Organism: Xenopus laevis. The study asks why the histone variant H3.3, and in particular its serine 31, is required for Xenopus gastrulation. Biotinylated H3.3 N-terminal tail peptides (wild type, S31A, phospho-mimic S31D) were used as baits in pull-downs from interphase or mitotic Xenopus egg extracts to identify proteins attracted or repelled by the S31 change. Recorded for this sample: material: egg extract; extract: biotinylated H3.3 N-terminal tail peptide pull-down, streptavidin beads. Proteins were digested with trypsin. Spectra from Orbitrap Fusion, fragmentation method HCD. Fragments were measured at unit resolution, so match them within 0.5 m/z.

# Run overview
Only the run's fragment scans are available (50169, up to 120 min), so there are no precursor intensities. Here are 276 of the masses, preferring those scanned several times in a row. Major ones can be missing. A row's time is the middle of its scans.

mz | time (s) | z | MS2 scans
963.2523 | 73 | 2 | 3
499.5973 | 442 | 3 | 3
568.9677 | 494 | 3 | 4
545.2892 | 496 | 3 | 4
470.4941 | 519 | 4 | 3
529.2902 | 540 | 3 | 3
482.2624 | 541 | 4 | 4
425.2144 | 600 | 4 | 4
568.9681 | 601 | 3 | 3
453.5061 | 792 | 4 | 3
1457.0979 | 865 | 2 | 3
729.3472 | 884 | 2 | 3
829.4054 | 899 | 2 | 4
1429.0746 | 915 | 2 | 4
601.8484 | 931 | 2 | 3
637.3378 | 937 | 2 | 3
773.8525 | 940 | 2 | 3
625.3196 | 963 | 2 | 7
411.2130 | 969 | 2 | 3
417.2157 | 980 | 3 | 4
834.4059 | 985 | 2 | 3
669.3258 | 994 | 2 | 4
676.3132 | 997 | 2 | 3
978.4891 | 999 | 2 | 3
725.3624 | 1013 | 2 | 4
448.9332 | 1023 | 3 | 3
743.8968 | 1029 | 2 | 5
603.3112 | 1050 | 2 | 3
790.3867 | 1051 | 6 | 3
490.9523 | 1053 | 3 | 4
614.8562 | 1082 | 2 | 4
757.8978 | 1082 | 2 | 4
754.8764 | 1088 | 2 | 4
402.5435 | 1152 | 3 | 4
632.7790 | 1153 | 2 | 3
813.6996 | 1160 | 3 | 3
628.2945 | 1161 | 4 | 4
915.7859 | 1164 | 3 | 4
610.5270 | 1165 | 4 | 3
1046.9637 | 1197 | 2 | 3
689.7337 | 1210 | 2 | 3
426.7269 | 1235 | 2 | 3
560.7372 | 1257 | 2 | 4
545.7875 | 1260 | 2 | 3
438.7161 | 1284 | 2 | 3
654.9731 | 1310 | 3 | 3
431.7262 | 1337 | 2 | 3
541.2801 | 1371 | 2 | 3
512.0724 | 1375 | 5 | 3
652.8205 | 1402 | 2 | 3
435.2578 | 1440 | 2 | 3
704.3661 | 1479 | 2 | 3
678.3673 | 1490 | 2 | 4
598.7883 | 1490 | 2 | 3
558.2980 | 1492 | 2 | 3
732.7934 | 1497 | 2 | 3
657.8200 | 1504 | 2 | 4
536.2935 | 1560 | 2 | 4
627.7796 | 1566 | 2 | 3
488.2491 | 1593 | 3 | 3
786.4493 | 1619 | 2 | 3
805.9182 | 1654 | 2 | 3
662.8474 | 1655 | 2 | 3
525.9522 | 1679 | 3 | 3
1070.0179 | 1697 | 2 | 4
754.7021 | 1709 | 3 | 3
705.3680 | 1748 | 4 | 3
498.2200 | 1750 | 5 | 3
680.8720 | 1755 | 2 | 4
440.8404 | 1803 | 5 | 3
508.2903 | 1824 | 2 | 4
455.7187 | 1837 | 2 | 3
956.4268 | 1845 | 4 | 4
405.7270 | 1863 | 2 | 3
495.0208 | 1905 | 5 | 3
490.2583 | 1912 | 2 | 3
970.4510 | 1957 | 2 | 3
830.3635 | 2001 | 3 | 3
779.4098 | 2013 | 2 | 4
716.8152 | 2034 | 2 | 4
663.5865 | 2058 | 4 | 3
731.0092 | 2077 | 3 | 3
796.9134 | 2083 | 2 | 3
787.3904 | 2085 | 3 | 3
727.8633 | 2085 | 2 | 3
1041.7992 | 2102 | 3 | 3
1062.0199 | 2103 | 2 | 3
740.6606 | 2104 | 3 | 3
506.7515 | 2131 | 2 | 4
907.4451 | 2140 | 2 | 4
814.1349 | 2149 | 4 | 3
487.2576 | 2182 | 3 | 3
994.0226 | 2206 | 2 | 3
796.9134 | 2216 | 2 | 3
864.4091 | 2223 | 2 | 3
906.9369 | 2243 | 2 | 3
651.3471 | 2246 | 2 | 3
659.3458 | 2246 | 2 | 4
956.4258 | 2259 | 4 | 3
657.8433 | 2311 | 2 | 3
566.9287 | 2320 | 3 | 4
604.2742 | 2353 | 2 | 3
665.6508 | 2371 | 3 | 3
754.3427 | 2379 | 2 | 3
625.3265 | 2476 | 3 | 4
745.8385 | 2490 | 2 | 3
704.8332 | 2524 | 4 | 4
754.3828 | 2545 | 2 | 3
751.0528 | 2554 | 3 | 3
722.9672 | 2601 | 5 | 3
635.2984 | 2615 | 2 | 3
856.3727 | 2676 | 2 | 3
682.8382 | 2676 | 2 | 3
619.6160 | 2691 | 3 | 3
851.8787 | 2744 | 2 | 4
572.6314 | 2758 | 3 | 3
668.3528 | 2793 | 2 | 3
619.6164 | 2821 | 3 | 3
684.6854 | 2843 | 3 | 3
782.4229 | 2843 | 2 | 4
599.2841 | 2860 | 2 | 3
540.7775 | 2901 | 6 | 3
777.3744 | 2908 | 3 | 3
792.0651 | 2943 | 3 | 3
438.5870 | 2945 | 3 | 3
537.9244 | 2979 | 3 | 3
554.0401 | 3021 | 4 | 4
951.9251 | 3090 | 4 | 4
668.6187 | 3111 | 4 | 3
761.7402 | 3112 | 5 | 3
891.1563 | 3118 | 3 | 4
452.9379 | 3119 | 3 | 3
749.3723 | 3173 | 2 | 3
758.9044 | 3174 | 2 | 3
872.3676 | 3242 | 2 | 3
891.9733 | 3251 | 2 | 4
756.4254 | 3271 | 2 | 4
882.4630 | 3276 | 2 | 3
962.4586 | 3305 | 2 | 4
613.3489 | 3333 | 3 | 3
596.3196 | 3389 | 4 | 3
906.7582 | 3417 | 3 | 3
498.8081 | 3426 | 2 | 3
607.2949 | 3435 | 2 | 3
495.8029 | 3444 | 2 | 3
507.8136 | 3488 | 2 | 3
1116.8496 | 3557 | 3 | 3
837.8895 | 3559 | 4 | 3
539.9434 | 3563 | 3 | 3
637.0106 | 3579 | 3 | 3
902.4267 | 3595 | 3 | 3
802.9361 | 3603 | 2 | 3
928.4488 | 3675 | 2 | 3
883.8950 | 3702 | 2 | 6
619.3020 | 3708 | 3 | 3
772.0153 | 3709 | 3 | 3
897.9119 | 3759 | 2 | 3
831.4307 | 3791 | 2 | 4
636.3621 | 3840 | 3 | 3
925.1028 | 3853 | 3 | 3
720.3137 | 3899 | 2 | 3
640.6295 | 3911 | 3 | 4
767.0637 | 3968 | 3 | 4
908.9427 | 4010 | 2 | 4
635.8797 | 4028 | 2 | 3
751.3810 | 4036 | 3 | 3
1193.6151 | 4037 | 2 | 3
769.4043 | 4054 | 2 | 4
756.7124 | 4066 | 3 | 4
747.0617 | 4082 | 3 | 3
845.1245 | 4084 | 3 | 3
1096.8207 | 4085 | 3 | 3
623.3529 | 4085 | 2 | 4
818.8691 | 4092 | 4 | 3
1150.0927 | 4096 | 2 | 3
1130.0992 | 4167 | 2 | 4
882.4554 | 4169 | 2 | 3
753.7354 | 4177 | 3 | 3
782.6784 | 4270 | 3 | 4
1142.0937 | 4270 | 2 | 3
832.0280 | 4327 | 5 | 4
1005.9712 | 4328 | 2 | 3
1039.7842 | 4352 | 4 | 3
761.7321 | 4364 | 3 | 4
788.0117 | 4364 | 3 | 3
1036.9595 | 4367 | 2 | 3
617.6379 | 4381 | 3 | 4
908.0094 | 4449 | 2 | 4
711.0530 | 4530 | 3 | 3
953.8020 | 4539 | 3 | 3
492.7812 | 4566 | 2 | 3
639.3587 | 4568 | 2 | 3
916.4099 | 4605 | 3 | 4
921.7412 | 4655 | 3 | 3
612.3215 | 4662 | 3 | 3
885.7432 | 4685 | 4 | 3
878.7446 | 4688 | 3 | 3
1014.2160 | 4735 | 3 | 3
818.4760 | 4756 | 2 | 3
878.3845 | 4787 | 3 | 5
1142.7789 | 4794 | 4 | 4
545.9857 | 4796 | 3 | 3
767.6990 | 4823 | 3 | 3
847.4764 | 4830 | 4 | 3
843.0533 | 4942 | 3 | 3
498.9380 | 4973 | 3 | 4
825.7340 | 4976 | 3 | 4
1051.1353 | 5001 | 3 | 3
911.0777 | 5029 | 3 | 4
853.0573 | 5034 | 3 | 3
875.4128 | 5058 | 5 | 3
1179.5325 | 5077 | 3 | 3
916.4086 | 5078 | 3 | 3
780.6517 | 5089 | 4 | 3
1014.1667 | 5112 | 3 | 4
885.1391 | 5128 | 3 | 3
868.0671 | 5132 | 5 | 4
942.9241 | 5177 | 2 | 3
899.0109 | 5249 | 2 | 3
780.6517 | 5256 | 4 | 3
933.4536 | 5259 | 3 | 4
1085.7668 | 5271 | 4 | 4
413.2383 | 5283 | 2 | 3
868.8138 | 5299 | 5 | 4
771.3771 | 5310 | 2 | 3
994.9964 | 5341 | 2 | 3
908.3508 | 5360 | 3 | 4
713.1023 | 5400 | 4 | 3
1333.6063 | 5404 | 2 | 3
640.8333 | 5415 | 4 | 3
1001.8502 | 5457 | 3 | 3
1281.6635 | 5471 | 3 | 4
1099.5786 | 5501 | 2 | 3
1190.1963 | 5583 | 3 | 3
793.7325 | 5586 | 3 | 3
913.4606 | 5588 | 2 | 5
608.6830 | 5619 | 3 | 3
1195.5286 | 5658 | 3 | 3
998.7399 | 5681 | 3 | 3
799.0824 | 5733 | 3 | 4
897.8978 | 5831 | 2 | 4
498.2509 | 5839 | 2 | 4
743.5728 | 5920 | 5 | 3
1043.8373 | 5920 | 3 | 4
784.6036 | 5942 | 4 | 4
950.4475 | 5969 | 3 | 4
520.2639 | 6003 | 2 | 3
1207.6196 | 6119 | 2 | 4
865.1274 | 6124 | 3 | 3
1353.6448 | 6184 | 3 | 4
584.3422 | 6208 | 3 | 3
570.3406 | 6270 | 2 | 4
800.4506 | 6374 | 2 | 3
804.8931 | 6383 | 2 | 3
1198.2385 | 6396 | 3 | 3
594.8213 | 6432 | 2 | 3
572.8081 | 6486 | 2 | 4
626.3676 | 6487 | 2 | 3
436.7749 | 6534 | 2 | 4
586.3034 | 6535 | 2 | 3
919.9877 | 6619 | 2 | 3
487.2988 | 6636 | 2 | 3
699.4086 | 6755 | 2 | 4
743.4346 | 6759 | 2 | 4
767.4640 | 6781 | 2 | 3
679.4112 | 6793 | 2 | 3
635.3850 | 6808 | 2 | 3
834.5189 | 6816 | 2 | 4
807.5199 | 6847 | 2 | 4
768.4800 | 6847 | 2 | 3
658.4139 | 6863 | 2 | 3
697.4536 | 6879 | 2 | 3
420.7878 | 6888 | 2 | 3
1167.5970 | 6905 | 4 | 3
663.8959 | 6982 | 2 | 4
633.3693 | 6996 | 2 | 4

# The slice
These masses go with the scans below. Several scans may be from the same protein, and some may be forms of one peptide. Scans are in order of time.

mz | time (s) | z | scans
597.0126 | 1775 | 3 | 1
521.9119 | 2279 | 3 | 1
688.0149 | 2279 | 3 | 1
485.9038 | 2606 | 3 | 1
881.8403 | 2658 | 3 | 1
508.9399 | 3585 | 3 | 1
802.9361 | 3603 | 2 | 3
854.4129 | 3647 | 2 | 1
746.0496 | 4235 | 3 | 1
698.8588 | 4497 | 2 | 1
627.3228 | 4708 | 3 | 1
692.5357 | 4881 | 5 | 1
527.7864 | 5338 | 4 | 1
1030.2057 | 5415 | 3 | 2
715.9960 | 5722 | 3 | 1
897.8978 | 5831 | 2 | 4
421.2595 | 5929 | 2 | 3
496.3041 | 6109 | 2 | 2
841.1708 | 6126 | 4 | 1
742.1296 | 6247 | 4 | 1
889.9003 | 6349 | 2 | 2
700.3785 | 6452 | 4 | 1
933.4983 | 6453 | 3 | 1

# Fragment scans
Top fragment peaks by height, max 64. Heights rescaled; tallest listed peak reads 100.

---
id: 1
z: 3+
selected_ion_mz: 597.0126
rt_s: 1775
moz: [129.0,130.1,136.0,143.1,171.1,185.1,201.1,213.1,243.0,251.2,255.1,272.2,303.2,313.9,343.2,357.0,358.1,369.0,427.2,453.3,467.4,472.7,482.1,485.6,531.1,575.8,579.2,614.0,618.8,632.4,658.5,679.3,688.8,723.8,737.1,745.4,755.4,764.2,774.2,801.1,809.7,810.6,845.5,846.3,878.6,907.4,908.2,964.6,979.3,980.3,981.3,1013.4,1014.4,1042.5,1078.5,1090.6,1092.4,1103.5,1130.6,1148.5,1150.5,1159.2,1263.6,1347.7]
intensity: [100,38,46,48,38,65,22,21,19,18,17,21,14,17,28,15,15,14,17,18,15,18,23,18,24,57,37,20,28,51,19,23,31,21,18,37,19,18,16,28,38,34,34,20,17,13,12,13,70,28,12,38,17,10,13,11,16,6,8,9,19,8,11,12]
Plausible peptides: {"VAELILHGQEVEKPVK": "99%"}
Labelled peaks:
129.0: y1-H2O
143.1: a2
171.1: b2
272.2: a3
343.2: y3
453.3: y4-H2O
575.8: y10++
632.4: y11++
688.8: y12++
723.8: b13++
745.4: y13++
801.1: y14-H2O++
809.7: y14++
845.5: y15++
1013.4: y9
1014.4: y9 isotope
1090.6: b10
1150.5: y10
1263.6: y11

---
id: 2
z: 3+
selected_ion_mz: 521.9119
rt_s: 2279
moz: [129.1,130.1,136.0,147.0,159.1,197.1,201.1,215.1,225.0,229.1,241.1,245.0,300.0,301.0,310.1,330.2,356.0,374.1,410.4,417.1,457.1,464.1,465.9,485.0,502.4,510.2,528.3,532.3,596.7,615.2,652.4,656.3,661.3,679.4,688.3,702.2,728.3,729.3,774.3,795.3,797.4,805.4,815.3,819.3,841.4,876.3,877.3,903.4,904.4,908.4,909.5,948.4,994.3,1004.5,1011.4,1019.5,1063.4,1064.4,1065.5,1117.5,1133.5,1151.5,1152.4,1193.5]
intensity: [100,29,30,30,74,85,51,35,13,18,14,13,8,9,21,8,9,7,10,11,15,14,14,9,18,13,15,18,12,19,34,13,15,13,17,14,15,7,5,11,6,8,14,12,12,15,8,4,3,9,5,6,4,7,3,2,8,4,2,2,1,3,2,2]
Plausible peptides: {"EIEEDEYKAFYK": "99%"}
Labelled peaks:
129.1: y1-H2O
136.0: imm. Y
147.0: y1
215.1: a2
225.0: b2-H2O
229.1: y3++
310.1: y2
410.4: y6++
457.1: y3
465.9: y7-H2O++
528.3: y4
532.3: y8++
596.7: y9++
652.4: y10-H2O++
656.3: y5
661.3: y10++
819.3: y6
908.4: b7
909.5: b7 isotope
948.4: y7
1019.5: b8-NH3
1063.4: y8
1064.4: y8 isotope

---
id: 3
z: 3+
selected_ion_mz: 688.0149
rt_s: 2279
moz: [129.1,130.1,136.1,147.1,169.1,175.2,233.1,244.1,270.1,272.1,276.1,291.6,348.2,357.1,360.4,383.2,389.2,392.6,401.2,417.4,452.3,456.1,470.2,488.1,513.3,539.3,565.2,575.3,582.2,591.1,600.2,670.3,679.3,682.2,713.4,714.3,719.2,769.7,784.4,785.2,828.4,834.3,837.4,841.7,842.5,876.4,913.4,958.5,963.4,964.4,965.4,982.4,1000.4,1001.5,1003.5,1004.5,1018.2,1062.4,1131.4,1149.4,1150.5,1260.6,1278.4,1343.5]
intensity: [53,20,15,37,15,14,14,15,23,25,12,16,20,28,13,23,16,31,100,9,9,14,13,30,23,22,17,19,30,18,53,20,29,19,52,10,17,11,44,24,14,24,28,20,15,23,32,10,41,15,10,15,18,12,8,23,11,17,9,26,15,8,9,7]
Plausible peptides: {"RDAAVSLAESVEDKSDLEK": "99%"}
Labelled peaks:
129.1: a1
147.1: y1
244.1: a2
272.1: b2
276.1: y2
357.1: b7++
360.4: y6++
389.2: y3
392.6: b8++
488.1: y13+++
513.3: b5
575.3: y10++
582.2: b6-H2O
600.2: b6
682.2: prec-H2O+++
713.4: b7
714.3: b7 isotope
719.2: y6
784.4: b8
785.2: b8 isotope
828.4: b16-H2O++
834.3: y7
837.4: b16++
913.4: b9
958.5: b18++
963.4: y8
964.4: y8 isotope
982.4: b10-H2O
1000.4: b10
1001.5: b10 isotope
1062.4: y9
1149.4: y10
1150.5: y10 isotope
1260.6: y11-H2O
1278.4: y11
1343.5: b13

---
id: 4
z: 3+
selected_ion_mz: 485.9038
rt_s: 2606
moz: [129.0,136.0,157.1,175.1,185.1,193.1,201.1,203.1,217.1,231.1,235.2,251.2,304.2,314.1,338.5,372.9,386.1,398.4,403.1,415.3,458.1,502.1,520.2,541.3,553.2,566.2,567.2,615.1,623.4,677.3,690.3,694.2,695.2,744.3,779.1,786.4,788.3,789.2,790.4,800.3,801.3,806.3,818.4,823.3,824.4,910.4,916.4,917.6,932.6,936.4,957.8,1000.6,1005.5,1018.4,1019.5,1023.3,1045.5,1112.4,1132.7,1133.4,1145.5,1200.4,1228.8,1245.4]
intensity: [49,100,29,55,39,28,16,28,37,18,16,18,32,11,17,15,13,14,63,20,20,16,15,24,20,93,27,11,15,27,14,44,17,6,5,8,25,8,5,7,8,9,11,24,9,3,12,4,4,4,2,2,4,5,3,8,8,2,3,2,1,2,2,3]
Plausible peptides: {"TETTSLEQYVER": "99%"}
Labelled peaks:
136.0: imm. Y
157.1: y1-H2O
175.1: y1
203.1: a2
217.1: b4++
231.1: b2
304.2: y2
314.1: b3-H2O
372.9: b7-H2O++
386.1: y3-NH3
403.1: y3
502.1: b5-H2O
520.2: b5
566.2: y4
567.2: y4 isotope
677.3: y5-NH3
694.2: y5
695.2: y5 isotope
744.3: b7-H2O
806.3: y6-NH3
823.3: y6
824.4: y6 isotope
936.4: y7

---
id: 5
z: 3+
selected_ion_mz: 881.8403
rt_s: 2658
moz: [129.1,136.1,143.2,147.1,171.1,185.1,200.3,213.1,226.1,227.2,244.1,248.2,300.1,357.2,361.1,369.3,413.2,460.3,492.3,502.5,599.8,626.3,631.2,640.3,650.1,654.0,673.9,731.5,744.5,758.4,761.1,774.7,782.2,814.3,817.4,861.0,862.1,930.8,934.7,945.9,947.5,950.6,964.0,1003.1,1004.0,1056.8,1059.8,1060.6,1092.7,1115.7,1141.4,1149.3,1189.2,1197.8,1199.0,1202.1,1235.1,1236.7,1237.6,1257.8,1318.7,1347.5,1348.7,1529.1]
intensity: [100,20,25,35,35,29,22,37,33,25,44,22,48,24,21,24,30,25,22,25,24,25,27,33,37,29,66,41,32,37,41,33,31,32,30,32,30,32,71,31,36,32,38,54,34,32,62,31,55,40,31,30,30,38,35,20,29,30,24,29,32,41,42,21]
Against scan 1, this peptide measures about 854.48 Da heavier. Shared peaks include scan 1's b2. Shifted by that mass, divided by the ion's charge: scan 1's y3 to 1197.8 (y11 here), y10++ to 1003.1 (y18++ here), y11++ to 1059.8 (y19++ here).
Plausible peptides: {"VAELILHGQEVEKPVKDQAVVLTK": "99%"}
Labelled peaks:
129.1: y1-H2O
143.2: a2
147.1: y1
171.1: b2
248.2: y2
300.1: b3
361.1: y3
413.2: b4
460.3: y4
744.5: y20+++
758.4: y7
782.2: y21+++
934.7: y17++
1003.1: y18++
1059.8: y19++
1092.7: b20++
1197.8: y11
1318.7: b12

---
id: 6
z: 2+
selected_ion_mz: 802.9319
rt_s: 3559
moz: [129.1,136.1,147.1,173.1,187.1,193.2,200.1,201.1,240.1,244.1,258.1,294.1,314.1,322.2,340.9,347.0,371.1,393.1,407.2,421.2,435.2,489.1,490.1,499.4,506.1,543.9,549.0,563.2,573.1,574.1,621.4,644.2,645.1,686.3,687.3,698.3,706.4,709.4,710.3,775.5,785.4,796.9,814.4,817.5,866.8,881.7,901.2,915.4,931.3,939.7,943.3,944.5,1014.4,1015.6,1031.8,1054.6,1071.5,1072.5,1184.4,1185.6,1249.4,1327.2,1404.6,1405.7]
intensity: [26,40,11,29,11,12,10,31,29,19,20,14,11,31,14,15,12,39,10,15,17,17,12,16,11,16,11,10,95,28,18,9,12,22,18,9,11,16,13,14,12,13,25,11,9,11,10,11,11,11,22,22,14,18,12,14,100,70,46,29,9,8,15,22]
Plausible peptides: {"VTGYLGAEQLPESLK": "99%"}
Labelled peaks:
129.1: y1-H2O
136.1: imm. Y
147.1: y1
173.1: a2
201.1: b2
240.1: b3-H2O
258.1: b3
347.0: y3
393.1: a4
421.2: b4
506.1: a5
563.2: a6
573.1: y5
574.1: y5 isotope
644.2: b7-H2O
686.3: y6
814.4: y7
943.3: y8
1014.4: y9
1071.5: y10
1072.5: y10 isotope
1184.4: y11
1185.6: y11 isotope
1404.6: y13

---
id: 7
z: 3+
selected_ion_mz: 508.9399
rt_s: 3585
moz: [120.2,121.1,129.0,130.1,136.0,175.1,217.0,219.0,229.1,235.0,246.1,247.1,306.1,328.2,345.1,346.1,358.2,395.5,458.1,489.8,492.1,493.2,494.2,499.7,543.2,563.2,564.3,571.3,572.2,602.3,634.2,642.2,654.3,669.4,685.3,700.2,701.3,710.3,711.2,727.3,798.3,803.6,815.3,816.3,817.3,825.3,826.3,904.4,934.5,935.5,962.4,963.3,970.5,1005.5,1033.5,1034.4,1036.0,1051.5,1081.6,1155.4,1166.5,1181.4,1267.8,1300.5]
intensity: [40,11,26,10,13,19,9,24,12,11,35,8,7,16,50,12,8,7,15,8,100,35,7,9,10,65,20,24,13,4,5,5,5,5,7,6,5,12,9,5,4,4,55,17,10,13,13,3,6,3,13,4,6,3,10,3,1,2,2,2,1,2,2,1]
Plausible peptides: {"KISEIEDFAFVAR": "99%"}
Labelled peaks:
120.2: imm. F
175.1: y1
229.1: y2-NH3
246.1: y2
328.2: y3-NH3
345.1: y3
458.1: b4
492.1: y4
493.2: y4 isotope
543.2: a5
563.2: y5
564.3: y5 isotope
571.3: b5
642.2: y11++
700.2: b6
710.3: y6
798.3: b7-NH3
815.3: b7
816.3: b7 isotope
825.3: y7
962.4: b8
963.3: b8 isotope
1033.5: b9
1034.4: b9 isotope

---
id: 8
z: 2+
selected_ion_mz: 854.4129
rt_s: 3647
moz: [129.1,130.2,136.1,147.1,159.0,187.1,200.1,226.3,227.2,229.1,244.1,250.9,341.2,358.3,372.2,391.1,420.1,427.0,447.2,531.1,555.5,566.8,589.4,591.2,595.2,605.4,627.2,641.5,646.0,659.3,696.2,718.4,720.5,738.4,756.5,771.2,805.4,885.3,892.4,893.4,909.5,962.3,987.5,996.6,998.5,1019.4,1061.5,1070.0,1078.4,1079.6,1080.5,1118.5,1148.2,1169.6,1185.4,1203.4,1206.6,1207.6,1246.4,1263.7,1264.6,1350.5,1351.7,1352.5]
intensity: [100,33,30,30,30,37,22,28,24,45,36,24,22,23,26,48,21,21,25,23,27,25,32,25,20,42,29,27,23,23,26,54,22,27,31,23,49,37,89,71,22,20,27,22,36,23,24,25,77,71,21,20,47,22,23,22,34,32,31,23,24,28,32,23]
Plausible peptides: {"LDESGQWSSLTIESR": "99%"}
Labelled peaks:
159.0: imm. W
229.1: b2
358.3: b3
391.1: y3
447.2: y8++
605.4: y5
718.4: y6
805.4: y7
885.3: b8-H2O
892.4: y8
1061.5: y9-NH3
1078.4: y9
1206.6: y10
1207.6: y10 isotope
1263.7: y11

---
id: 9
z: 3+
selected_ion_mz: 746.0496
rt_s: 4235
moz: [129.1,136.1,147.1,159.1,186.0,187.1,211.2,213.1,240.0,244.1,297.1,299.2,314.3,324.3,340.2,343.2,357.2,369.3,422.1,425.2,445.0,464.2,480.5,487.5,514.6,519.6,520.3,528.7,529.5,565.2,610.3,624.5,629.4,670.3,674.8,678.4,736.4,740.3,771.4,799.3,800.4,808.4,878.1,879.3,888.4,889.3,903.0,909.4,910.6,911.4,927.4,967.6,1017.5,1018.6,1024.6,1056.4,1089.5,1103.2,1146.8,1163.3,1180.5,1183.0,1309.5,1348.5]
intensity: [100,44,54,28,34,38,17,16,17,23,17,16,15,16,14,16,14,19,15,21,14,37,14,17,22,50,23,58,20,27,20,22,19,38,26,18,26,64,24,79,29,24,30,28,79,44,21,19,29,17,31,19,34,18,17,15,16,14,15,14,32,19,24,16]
Plausible peptides: {"EAREALEKEYEPLLTWMK": "99%"}
Labelled peaks:
129.1: y1-H2O
136.1: imm. Y
147.1: y1
159.1: imm. W
357.2: b3
464.2: y3
528.7: b9++
565.2: y4
610.3: b10++
670.3: b6
674.8: b11++
678.4: y5
740.3: prec-H2O+++
799.3: b7
800.4: b7 isotope
878.1: b15-H2O++
888.4: y7
889.3: y7 isotope
909.4: b8-H2O
927.4: b8
1017.5: y8
1056.4: b9
1180.5: y9
1309.5: y10
1348.5: b11

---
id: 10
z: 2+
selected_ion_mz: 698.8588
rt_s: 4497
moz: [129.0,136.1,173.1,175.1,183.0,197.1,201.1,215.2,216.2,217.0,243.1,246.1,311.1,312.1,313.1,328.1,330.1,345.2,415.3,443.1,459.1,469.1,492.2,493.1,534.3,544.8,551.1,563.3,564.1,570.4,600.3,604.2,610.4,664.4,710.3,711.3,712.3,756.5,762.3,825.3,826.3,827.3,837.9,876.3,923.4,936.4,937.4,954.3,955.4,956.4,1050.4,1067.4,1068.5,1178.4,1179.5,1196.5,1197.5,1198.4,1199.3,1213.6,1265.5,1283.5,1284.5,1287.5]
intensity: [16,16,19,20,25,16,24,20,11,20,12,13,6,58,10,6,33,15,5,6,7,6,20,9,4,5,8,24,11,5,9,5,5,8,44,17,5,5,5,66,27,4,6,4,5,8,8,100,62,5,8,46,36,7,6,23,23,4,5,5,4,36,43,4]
Compared with scan 7, this peptide measures about 128.09 Da lighter. The peaks in common include that scan's y1, y2, y3, y4, y5, y6 and y7. Shifted by that mass: that scan's b4 to 330.1 (b3 here), b5 to 443.1 (b4 here).
Plausible peptides: {"ISEIEDFAFVAR": "99%"}
Labelled peaks:
173.1: a2
175.1: y1
183.0: b2-H2O
201.1: b2
246.1: y2
312.1: b3-H2O
328.1: y3-NH3
330.1: b3
345.2: y3
415.3: a4
443.1: b4
492.2: y4
493.1: y4 isotope
534.3: y9++
563.3: y5
564.1: y5 isotope
710.3: y6
711.3: y6 isotope
825.3: y7
826.3: y7 isotope
936.4: y8-H2O
937.4: y8-NH3
954.3: y8
955.4: y8 isotope
1050.4: y9-NH3
1067.4: y9
1068.5: y9 isotope
1178.4: y10-H2O
1196.5: y10
1265.5: y11-H2O
1283.5: y11

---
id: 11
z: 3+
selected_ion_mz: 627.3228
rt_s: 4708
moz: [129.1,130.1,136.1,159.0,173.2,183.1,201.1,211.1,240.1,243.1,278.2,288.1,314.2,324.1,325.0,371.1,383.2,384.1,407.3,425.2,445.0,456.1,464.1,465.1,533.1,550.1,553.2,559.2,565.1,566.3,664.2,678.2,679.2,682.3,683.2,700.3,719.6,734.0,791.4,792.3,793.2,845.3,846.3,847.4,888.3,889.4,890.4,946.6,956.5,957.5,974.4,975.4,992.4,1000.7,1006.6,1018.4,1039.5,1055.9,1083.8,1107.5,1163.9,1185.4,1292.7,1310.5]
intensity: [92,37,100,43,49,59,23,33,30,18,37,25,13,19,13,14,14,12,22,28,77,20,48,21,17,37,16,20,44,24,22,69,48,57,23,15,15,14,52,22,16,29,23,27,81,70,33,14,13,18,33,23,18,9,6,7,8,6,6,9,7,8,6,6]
Relative to scan 9, the neutral mass is about 356.18 Da lighter. Recurring here: that scan's y3, y4, y5 and y7. Moved by the same mass: scan 9's b6 to 314.2 (b3 here), b9 to 700.3 (b6 here), b11 to 992.4 (b8 here).
Plausible peptides: {"EALEKEYEPLLTWMK": "99%"}
Labelled peaks:
136.1: imm. Y
159.0: imm. W
201.1: b2
278.2: y2
314.2: b3
425.2: b4-H2O
445.0: y7++
464.1: y3
553.2: b5-H2O
565.1: y4
678.2: y5
682.3: b6-H2O
700.3: b6
719.6: y11++
791.4: y6
792.3: y6 isotope
845.3: b7-H2O
888.3: y7
974.4: b8-H2O
975.4: b8-H2O isotope
992.4: b8
1185.4: b10-NH3

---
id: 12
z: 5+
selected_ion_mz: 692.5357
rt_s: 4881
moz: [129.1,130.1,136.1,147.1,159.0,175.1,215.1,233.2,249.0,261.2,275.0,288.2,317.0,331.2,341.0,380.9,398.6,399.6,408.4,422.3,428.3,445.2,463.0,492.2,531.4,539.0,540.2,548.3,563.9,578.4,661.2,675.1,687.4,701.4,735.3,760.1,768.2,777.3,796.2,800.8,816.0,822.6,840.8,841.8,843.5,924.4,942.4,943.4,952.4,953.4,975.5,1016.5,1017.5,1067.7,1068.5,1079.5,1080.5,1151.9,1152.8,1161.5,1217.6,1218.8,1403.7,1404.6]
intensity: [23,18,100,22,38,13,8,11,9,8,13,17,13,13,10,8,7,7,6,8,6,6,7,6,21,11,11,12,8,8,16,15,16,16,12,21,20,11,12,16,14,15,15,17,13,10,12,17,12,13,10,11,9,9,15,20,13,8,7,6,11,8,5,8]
Plausible peptides: {"YPIEHGIITNWDDMEKIWHHTFYNELR selected as M+1": "90%"}
Labelled peaks:
136.1: imm. Y
159.0: imm. W
175.1: y1
233.2: a2
261.2: b2
288.2: y2
531.4: y4
540.2: y8++
822.6: y12++
843.5: b14++
924.4: y7-H2O
942.4: y7
952.4: y14++
1067.7: y16++
1079.5: y8
1080.5: y8 isotope
1217.6: y18++

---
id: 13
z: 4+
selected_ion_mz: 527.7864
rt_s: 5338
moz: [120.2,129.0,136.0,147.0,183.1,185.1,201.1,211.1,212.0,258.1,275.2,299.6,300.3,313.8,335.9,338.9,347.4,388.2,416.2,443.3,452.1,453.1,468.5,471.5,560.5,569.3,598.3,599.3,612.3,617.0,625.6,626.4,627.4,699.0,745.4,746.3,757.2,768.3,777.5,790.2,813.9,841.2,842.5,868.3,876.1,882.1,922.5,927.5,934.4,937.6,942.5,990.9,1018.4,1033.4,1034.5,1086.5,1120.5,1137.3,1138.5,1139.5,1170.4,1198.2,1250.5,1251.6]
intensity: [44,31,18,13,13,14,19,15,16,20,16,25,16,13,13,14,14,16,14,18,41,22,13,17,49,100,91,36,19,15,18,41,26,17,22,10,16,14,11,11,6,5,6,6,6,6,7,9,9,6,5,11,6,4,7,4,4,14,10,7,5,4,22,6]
Plausible peptides: {"KDRFQDMTDILFPLIQK": "99%"}
Labelled peaks:
120.2: imm. F
129.0: y1-H2O
147.0: y1
258.1: y2-NH3
275.2: y2
299.6: y5++
388.2: y3
560.5: b9-H2O++
569.3: b9++
598.3: y5
599.3: y5 isotope
612.3: b15+++
625.6: b10++
745.4: y6
746.3: y6 isotope
790.2: b6
990.9: y16++
1086.5: y9
1120.5: b9-NH3
1137.3: b9
1138.5: b9 isotope
1250.5: b10
1251.6: b10 isotope

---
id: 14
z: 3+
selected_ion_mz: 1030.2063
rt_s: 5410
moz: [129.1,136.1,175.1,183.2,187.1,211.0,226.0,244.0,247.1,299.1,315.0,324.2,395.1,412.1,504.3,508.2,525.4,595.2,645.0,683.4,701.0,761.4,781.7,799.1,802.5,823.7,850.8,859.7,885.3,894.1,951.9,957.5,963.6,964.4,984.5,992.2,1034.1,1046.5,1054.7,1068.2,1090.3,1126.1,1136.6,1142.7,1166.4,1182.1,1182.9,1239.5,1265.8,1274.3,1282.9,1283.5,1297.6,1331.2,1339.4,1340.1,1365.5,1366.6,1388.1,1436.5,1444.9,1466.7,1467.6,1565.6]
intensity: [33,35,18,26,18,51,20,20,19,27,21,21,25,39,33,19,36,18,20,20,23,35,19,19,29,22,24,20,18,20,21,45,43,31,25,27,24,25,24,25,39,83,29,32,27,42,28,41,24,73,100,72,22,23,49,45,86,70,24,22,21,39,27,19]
Plausible peptides: {"NSPLISNLALYDIAHTPGVAADLSHIETR": "90%"}
Labelled peaks:
136.1: imm. Y
175.1: y1
299.1: b3
395.1: b4-NH3
412.1: b4
508.2: b5-NH3
525.4: b5
595.2: b6-NH3
683.4: y13++ or y19-H2O+++
802.5: y15++
951.9: y18++
963.6: y27+++
992.2: y28+++
1090.3: y20++
1126.1: y21++
1182.1: y22++
1239.5: y23++
1282.9: y24++
1283.5: b12-H2O
1339.4: y25++
1365.5: y13
1366.6: y13 isotope
1466.7: y14
1467.6: y14 isotope

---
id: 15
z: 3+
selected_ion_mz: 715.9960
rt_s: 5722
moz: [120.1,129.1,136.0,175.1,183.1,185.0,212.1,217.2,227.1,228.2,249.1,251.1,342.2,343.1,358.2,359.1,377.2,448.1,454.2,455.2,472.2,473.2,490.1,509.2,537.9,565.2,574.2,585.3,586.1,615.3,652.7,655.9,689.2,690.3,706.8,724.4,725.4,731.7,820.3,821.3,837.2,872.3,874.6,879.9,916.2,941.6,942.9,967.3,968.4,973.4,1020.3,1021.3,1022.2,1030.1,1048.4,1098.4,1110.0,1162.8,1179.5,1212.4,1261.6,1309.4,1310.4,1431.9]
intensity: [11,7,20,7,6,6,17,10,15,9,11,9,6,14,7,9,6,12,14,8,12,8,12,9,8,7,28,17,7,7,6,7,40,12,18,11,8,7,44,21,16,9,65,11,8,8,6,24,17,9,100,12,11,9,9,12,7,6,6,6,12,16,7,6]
Plausible peptides: {"IYFGQDIPNMFMDSSAGPR": "99%"}
Labelled peaks:
120.1: imm. F
136.0: imm. Y
175.1: y1
249.1: a2
574.2: y6
689.2: y7
690.3: y7 isotope
724.4: b6
820.3: y8
821.3: y8 isotope
837.2: b7
967.3: y9
968.4: y9 isotope
1048.4: b9
1098.4: y10
1179.5: b10
1212.4: y11
1309.4: y12
1310.4: y12 isotope

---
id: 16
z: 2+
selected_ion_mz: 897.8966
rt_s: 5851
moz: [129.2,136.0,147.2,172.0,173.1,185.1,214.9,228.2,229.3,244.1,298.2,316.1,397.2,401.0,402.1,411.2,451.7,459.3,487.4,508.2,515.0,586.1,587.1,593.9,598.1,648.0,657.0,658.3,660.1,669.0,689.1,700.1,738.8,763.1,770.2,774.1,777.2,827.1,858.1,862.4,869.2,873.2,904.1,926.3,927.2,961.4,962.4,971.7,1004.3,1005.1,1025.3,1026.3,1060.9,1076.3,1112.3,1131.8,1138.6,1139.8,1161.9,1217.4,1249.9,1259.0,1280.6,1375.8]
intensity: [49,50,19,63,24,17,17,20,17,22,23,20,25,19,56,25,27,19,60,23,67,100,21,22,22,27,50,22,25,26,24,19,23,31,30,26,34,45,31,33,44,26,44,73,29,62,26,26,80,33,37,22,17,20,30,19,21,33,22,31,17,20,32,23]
Plausible peptides: {"(ac)-EDDIAALVVDNGSGM(ox)CK": "99%"}
Labelled peaks:
147.2: y1
172.0: b1
397.2: y3
402.1: b3
515.0: b4
586.1: b5
587.1: b5 isotope
598.1: y6
657.0: b6
770.2: b7
827.1: y8
869.2: b8
926.3: y9
927.2: y9 isotope
1025.3: y10
1026.3: y10 isotope
1138.6: y11
1280.6: y13

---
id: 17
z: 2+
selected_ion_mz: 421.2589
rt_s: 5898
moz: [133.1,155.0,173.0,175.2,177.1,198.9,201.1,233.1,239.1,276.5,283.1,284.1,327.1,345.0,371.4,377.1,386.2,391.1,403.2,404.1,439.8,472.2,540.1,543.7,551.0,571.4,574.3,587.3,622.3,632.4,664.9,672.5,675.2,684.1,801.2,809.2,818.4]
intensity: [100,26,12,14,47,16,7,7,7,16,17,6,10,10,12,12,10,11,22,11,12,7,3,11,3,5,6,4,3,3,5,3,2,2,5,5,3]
Plausible peptides: unknown

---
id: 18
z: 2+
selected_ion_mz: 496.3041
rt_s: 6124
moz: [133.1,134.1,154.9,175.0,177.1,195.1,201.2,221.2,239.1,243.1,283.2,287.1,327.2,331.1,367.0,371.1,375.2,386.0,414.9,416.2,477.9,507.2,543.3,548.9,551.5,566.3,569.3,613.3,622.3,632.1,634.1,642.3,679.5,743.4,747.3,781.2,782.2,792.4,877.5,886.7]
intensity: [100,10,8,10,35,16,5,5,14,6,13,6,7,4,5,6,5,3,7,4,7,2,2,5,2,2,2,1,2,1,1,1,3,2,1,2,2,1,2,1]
Plausible peptides: unassigned

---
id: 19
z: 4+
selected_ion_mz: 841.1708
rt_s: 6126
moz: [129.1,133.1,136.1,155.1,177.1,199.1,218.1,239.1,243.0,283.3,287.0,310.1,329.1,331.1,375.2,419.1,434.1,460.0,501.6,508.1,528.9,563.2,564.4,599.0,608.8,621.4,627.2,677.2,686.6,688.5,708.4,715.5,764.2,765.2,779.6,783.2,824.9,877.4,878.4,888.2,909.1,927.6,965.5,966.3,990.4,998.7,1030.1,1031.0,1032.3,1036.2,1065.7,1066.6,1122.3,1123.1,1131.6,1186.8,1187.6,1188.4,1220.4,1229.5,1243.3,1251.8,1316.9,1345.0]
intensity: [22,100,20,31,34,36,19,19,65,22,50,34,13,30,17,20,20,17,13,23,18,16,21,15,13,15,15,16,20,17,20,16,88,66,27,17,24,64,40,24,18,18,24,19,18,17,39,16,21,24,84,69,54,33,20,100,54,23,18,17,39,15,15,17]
Plausible peptides: {"TAHFGLLFDEYQGLSHLEALEILSNESEAK": "99%"}
Labelled peaks:
129.1: y1-H2O
136.1: imm. Y
155.1: b2-H2O
218.1: y2
310.1: b3
329.1: y3-H2O
434.1: y4
563.2: y5
627.2: b6
677.2: y6
764.2: y7
877.4: y8
878.4: y8 isotope
909.1: b16++
965.5: b17++
990.4: y9
1030.1: b18++
1065.7: b19++
1122.3: b20++
1131.6: b10
1186.8: b21++
1243.3: b22++

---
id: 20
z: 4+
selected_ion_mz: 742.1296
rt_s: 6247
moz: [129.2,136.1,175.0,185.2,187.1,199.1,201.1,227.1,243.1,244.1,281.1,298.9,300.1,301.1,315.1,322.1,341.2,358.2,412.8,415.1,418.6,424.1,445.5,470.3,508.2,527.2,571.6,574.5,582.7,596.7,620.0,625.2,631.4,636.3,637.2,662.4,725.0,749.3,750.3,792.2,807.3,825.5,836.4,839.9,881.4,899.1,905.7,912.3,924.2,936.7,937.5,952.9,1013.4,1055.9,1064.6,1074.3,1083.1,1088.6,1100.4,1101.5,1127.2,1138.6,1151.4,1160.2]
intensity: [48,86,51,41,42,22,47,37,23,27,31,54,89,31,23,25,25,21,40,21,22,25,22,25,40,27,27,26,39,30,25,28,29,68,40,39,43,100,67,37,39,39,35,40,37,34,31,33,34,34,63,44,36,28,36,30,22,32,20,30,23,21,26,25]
Plausible peptides: {"AEVLNPLVNSIQLEGSNSSTYIQDAFR": "99%"}
Labelled peaks:
136.1: imm. Y
175.0: y1
201.1: b2
300.1: b3
322.1: y2
508.2: y4
527.2: b5
636.3: y5
749.3: y6
836.4: b8
912.3: y7
1013.4: y8
1100.4: y9

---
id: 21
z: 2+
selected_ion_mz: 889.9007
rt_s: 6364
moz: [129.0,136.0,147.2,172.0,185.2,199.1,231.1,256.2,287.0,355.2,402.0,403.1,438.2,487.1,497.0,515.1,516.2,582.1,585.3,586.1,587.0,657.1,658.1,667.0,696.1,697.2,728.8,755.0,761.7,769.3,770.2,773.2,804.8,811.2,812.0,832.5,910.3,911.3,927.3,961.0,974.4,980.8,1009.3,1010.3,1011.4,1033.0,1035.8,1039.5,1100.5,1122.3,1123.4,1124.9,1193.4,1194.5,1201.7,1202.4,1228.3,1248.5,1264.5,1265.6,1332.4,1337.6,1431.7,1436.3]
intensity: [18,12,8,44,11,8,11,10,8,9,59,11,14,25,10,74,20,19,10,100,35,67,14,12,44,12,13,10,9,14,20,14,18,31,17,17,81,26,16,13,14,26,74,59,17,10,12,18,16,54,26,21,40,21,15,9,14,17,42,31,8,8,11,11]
Compared with scan 16, the neutral mass is about 15.99 Da lighter. Shared peaks include that scan's b1, b3, b4, b5, b6 and b7. Moved by the same mass: that scan's y6 to 582.1, y8 to 811.2, y9 to 910.3, y10 to 1009.3, y11 to 1122.3.
Plausible peptides: {"(ac)-EDDIAALVVDNGSGMCK": "99%"}
Labelled peaks:
129.0: y1-H2O
172.0: b1
287.0: b2
402.0: b3
403.1: b3 isotope
438.2: y4
487.1: a4
497.0: b4-H2O
515.1: b4
516.2: b4 isotope
582.1: y6
586.1: b5
587.0: b5 isotope
657.1: b6
658.1: b6 isotope
696.1: y7
697.2: y7 isotope
770.2: b7
804.8: y16++
811.2: y8
812.0: y8 isotope
910.3: y9
911.3: y9 isotope
1009.3: y10
1010.3: y10 isotope
1122.3: y11
1123.4: y11 isotope
1193.4: y12
1194.5: y12 isotope
1264.5: y13
1265.6: y13 isotope

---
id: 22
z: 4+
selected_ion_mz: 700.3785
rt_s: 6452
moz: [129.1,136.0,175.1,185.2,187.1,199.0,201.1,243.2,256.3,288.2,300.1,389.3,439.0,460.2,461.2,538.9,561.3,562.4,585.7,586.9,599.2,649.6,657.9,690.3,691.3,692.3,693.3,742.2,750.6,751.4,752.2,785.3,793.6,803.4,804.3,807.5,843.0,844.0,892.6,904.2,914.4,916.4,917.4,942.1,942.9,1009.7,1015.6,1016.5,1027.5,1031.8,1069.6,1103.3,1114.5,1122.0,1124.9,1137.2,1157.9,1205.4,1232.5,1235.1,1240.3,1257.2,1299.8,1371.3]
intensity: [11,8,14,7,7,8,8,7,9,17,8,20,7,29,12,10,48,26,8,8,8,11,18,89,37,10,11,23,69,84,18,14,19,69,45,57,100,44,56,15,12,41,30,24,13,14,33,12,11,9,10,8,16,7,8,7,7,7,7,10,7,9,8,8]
Plausible peptides: {"RVKENEDDQTVADLAVVLLETATLR": "99%"}
Labelled peaks:
129.1: a1 or b2++
175.1: y1
256.3: b2
288.2: y2
389.3: y3
460.2: y4
461.2: y4 isotope
538.9: b14+++
561.3: y5
599.2: a5 or b10-H2O++
657.9: b11++
690.3: y6
691.3: y6 isotope
693.3: b12++
750.6: b13++
785.3: y7-H2O
803.4: y7
804.3: y7 isotope
807.5: b14++
843.0: y16++ or b15++
892.6: b16++
916.4: y8
917.4: y8 isotope
942.1: b17++
1015.6: y9
1016.5: y9 isotope
1114.5: y10 or b9
1205.4: b22++

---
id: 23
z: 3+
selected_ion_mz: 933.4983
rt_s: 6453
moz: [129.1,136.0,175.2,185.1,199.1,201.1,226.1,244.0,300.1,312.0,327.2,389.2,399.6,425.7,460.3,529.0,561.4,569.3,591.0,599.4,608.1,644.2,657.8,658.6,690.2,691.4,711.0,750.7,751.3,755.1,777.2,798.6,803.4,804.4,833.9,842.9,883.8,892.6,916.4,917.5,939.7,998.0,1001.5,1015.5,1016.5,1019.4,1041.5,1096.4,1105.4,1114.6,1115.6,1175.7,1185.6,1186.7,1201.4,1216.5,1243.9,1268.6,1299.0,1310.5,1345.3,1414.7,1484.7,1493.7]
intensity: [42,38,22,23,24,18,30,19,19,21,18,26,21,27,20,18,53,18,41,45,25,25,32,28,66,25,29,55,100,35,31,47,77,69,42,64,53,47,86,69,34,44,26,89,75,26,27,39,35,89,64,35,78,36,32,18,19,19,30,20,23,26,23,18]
The same neutral mass as scan 22, at another charge and at about the same time. Shared peaks include scan 22's y1, y3, y4, y5, y6, y7, y8 and y9.
Plausible peptides: {"RVKENEDDQTVADLAVVLLETATLR": "99%"}
Labelled peaks:
129.1: a1
175.2: y1
389.2: y3
460.3: y4
561.4: y5
608.1: b10++
657.8: b11++
690.2: y6
691.4: y6 isotope
751.3: b13++
803.4: y7
833.9: b15-H2O++ or y16-H2O++
842.9: y16++ or b15++
892.6: b16++
916.4: y8
1015.5: y9
1096.4: b9-H2O
1114.6: y10
1115.6: y10 isotope
1185.6: y11
1186.7: y11 isotope
1484.7: y14

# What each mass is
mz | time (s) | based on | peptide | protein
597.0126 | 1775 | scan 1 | VAELILHGQEVEKPVK | fam114a1.L
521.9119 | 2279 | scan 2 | EIEEDEYKAFYK | Endoplasmin (A0A974DD77)
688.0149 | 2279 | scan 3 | RDAAVSLAESVEDKSDLEK | rangap1.L
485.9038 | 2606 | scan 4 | TETTSLEQYVER | Endoplasmin (A0A974DD77)
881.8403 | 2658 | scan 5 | VAELILHGQEVEKPVKDQAVVLTK | fam114a1.L
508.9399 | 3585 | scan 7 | KISEIEDFAFVAR | erlin2-a
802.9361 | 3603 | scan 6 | VTGYLGAEQLPESLK | mdh2.S
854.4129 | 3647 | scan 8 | LDESGQWSSLTIESR | ecpas.L
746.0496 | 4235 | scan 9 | EAREALEKEYEPLLTWMK | Endoplasmin (A0A974DD77)
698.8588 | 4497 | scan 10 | ISEIEDFAFVAR | erlin2-a
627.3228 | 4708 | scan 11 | EALEKEYEPLLTWMK | Endoplasmin (A0A974DD77)
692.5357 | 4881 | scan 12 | YPIEHGIITNWDDMEKIWHHTFYNELR selected as M+1 | -
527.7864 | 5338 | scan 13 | KDRFQDMTDILFPLIQK | ecpas.L
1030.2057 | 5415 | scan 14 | NSPLISNLALYDIAHTPGVAADLSHIETR | mdh2.S
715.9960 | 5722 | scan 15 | IYFGQDIPNMFMDSSAGPR | erlin2-a
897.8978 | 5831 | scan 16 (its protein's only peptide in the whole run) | (ac)-EDDIAALVVDNGSGM(ox)CK | actb (rests on one peptide)
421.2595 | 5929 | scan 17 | unknown | -
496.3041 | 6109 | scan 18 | unknown | -
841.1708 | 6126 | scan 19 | TAHFGLLFDEYQGLSHLEALEILSNESEAK | fam114a1.L
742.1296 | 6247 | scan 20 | AEVLNPLVNSIQLEGSNSSTYIQDAFR | fam114a1.L
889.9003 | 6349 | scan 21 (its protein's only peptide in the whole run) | (ac)-EDDIAALVVDNGSGMCK | actb (rests on one peptide)
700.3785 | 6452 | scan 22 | RVKENEDDQTVADLAVVLLETATLR | Endoplasmin (A0A974DD77)
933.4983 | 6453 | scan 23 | RVKENEDDQTVADLAVVLLETATLR | Endoplasmin (A0A974DD77)

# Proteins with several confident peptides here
- Scans 1, 5, 19 and 20: 4 peptides of protein NOXP20 isoform X1 (fam114a1.L, A0A1L8HTP8). These scans cover residues 253-282, 428-451 and 480-506 of its 524 residues.
- Scans 2, 4, 9, 11, 22 and 23: 5 peptides of Endoplasmin (XELAEV_18017384mg, A0A974DD77). These scans cover residues 348-359, 518-529, 605-622 and 699-723 of its 843 residues.
- Scans 6 and 14: 2 peptides of Malate dehydrogenase (mdh2.S, Q6GR58). These scans cover residues 46-74 and 77-91 of its 338 residues.
- Scans 7, 10 and 15: 3 peptides of Erlin-2-A (erlin2-a, Q5XH03). These scans cover residues 241-253 and 295-313 of its 335 residues.
- Scans 8 and 13: 2 peptides of LOC100037132 protein (ecpas.L, A2RV60). These scans cover residues 1653-1669 and 1806-1820 of its 1851 residues.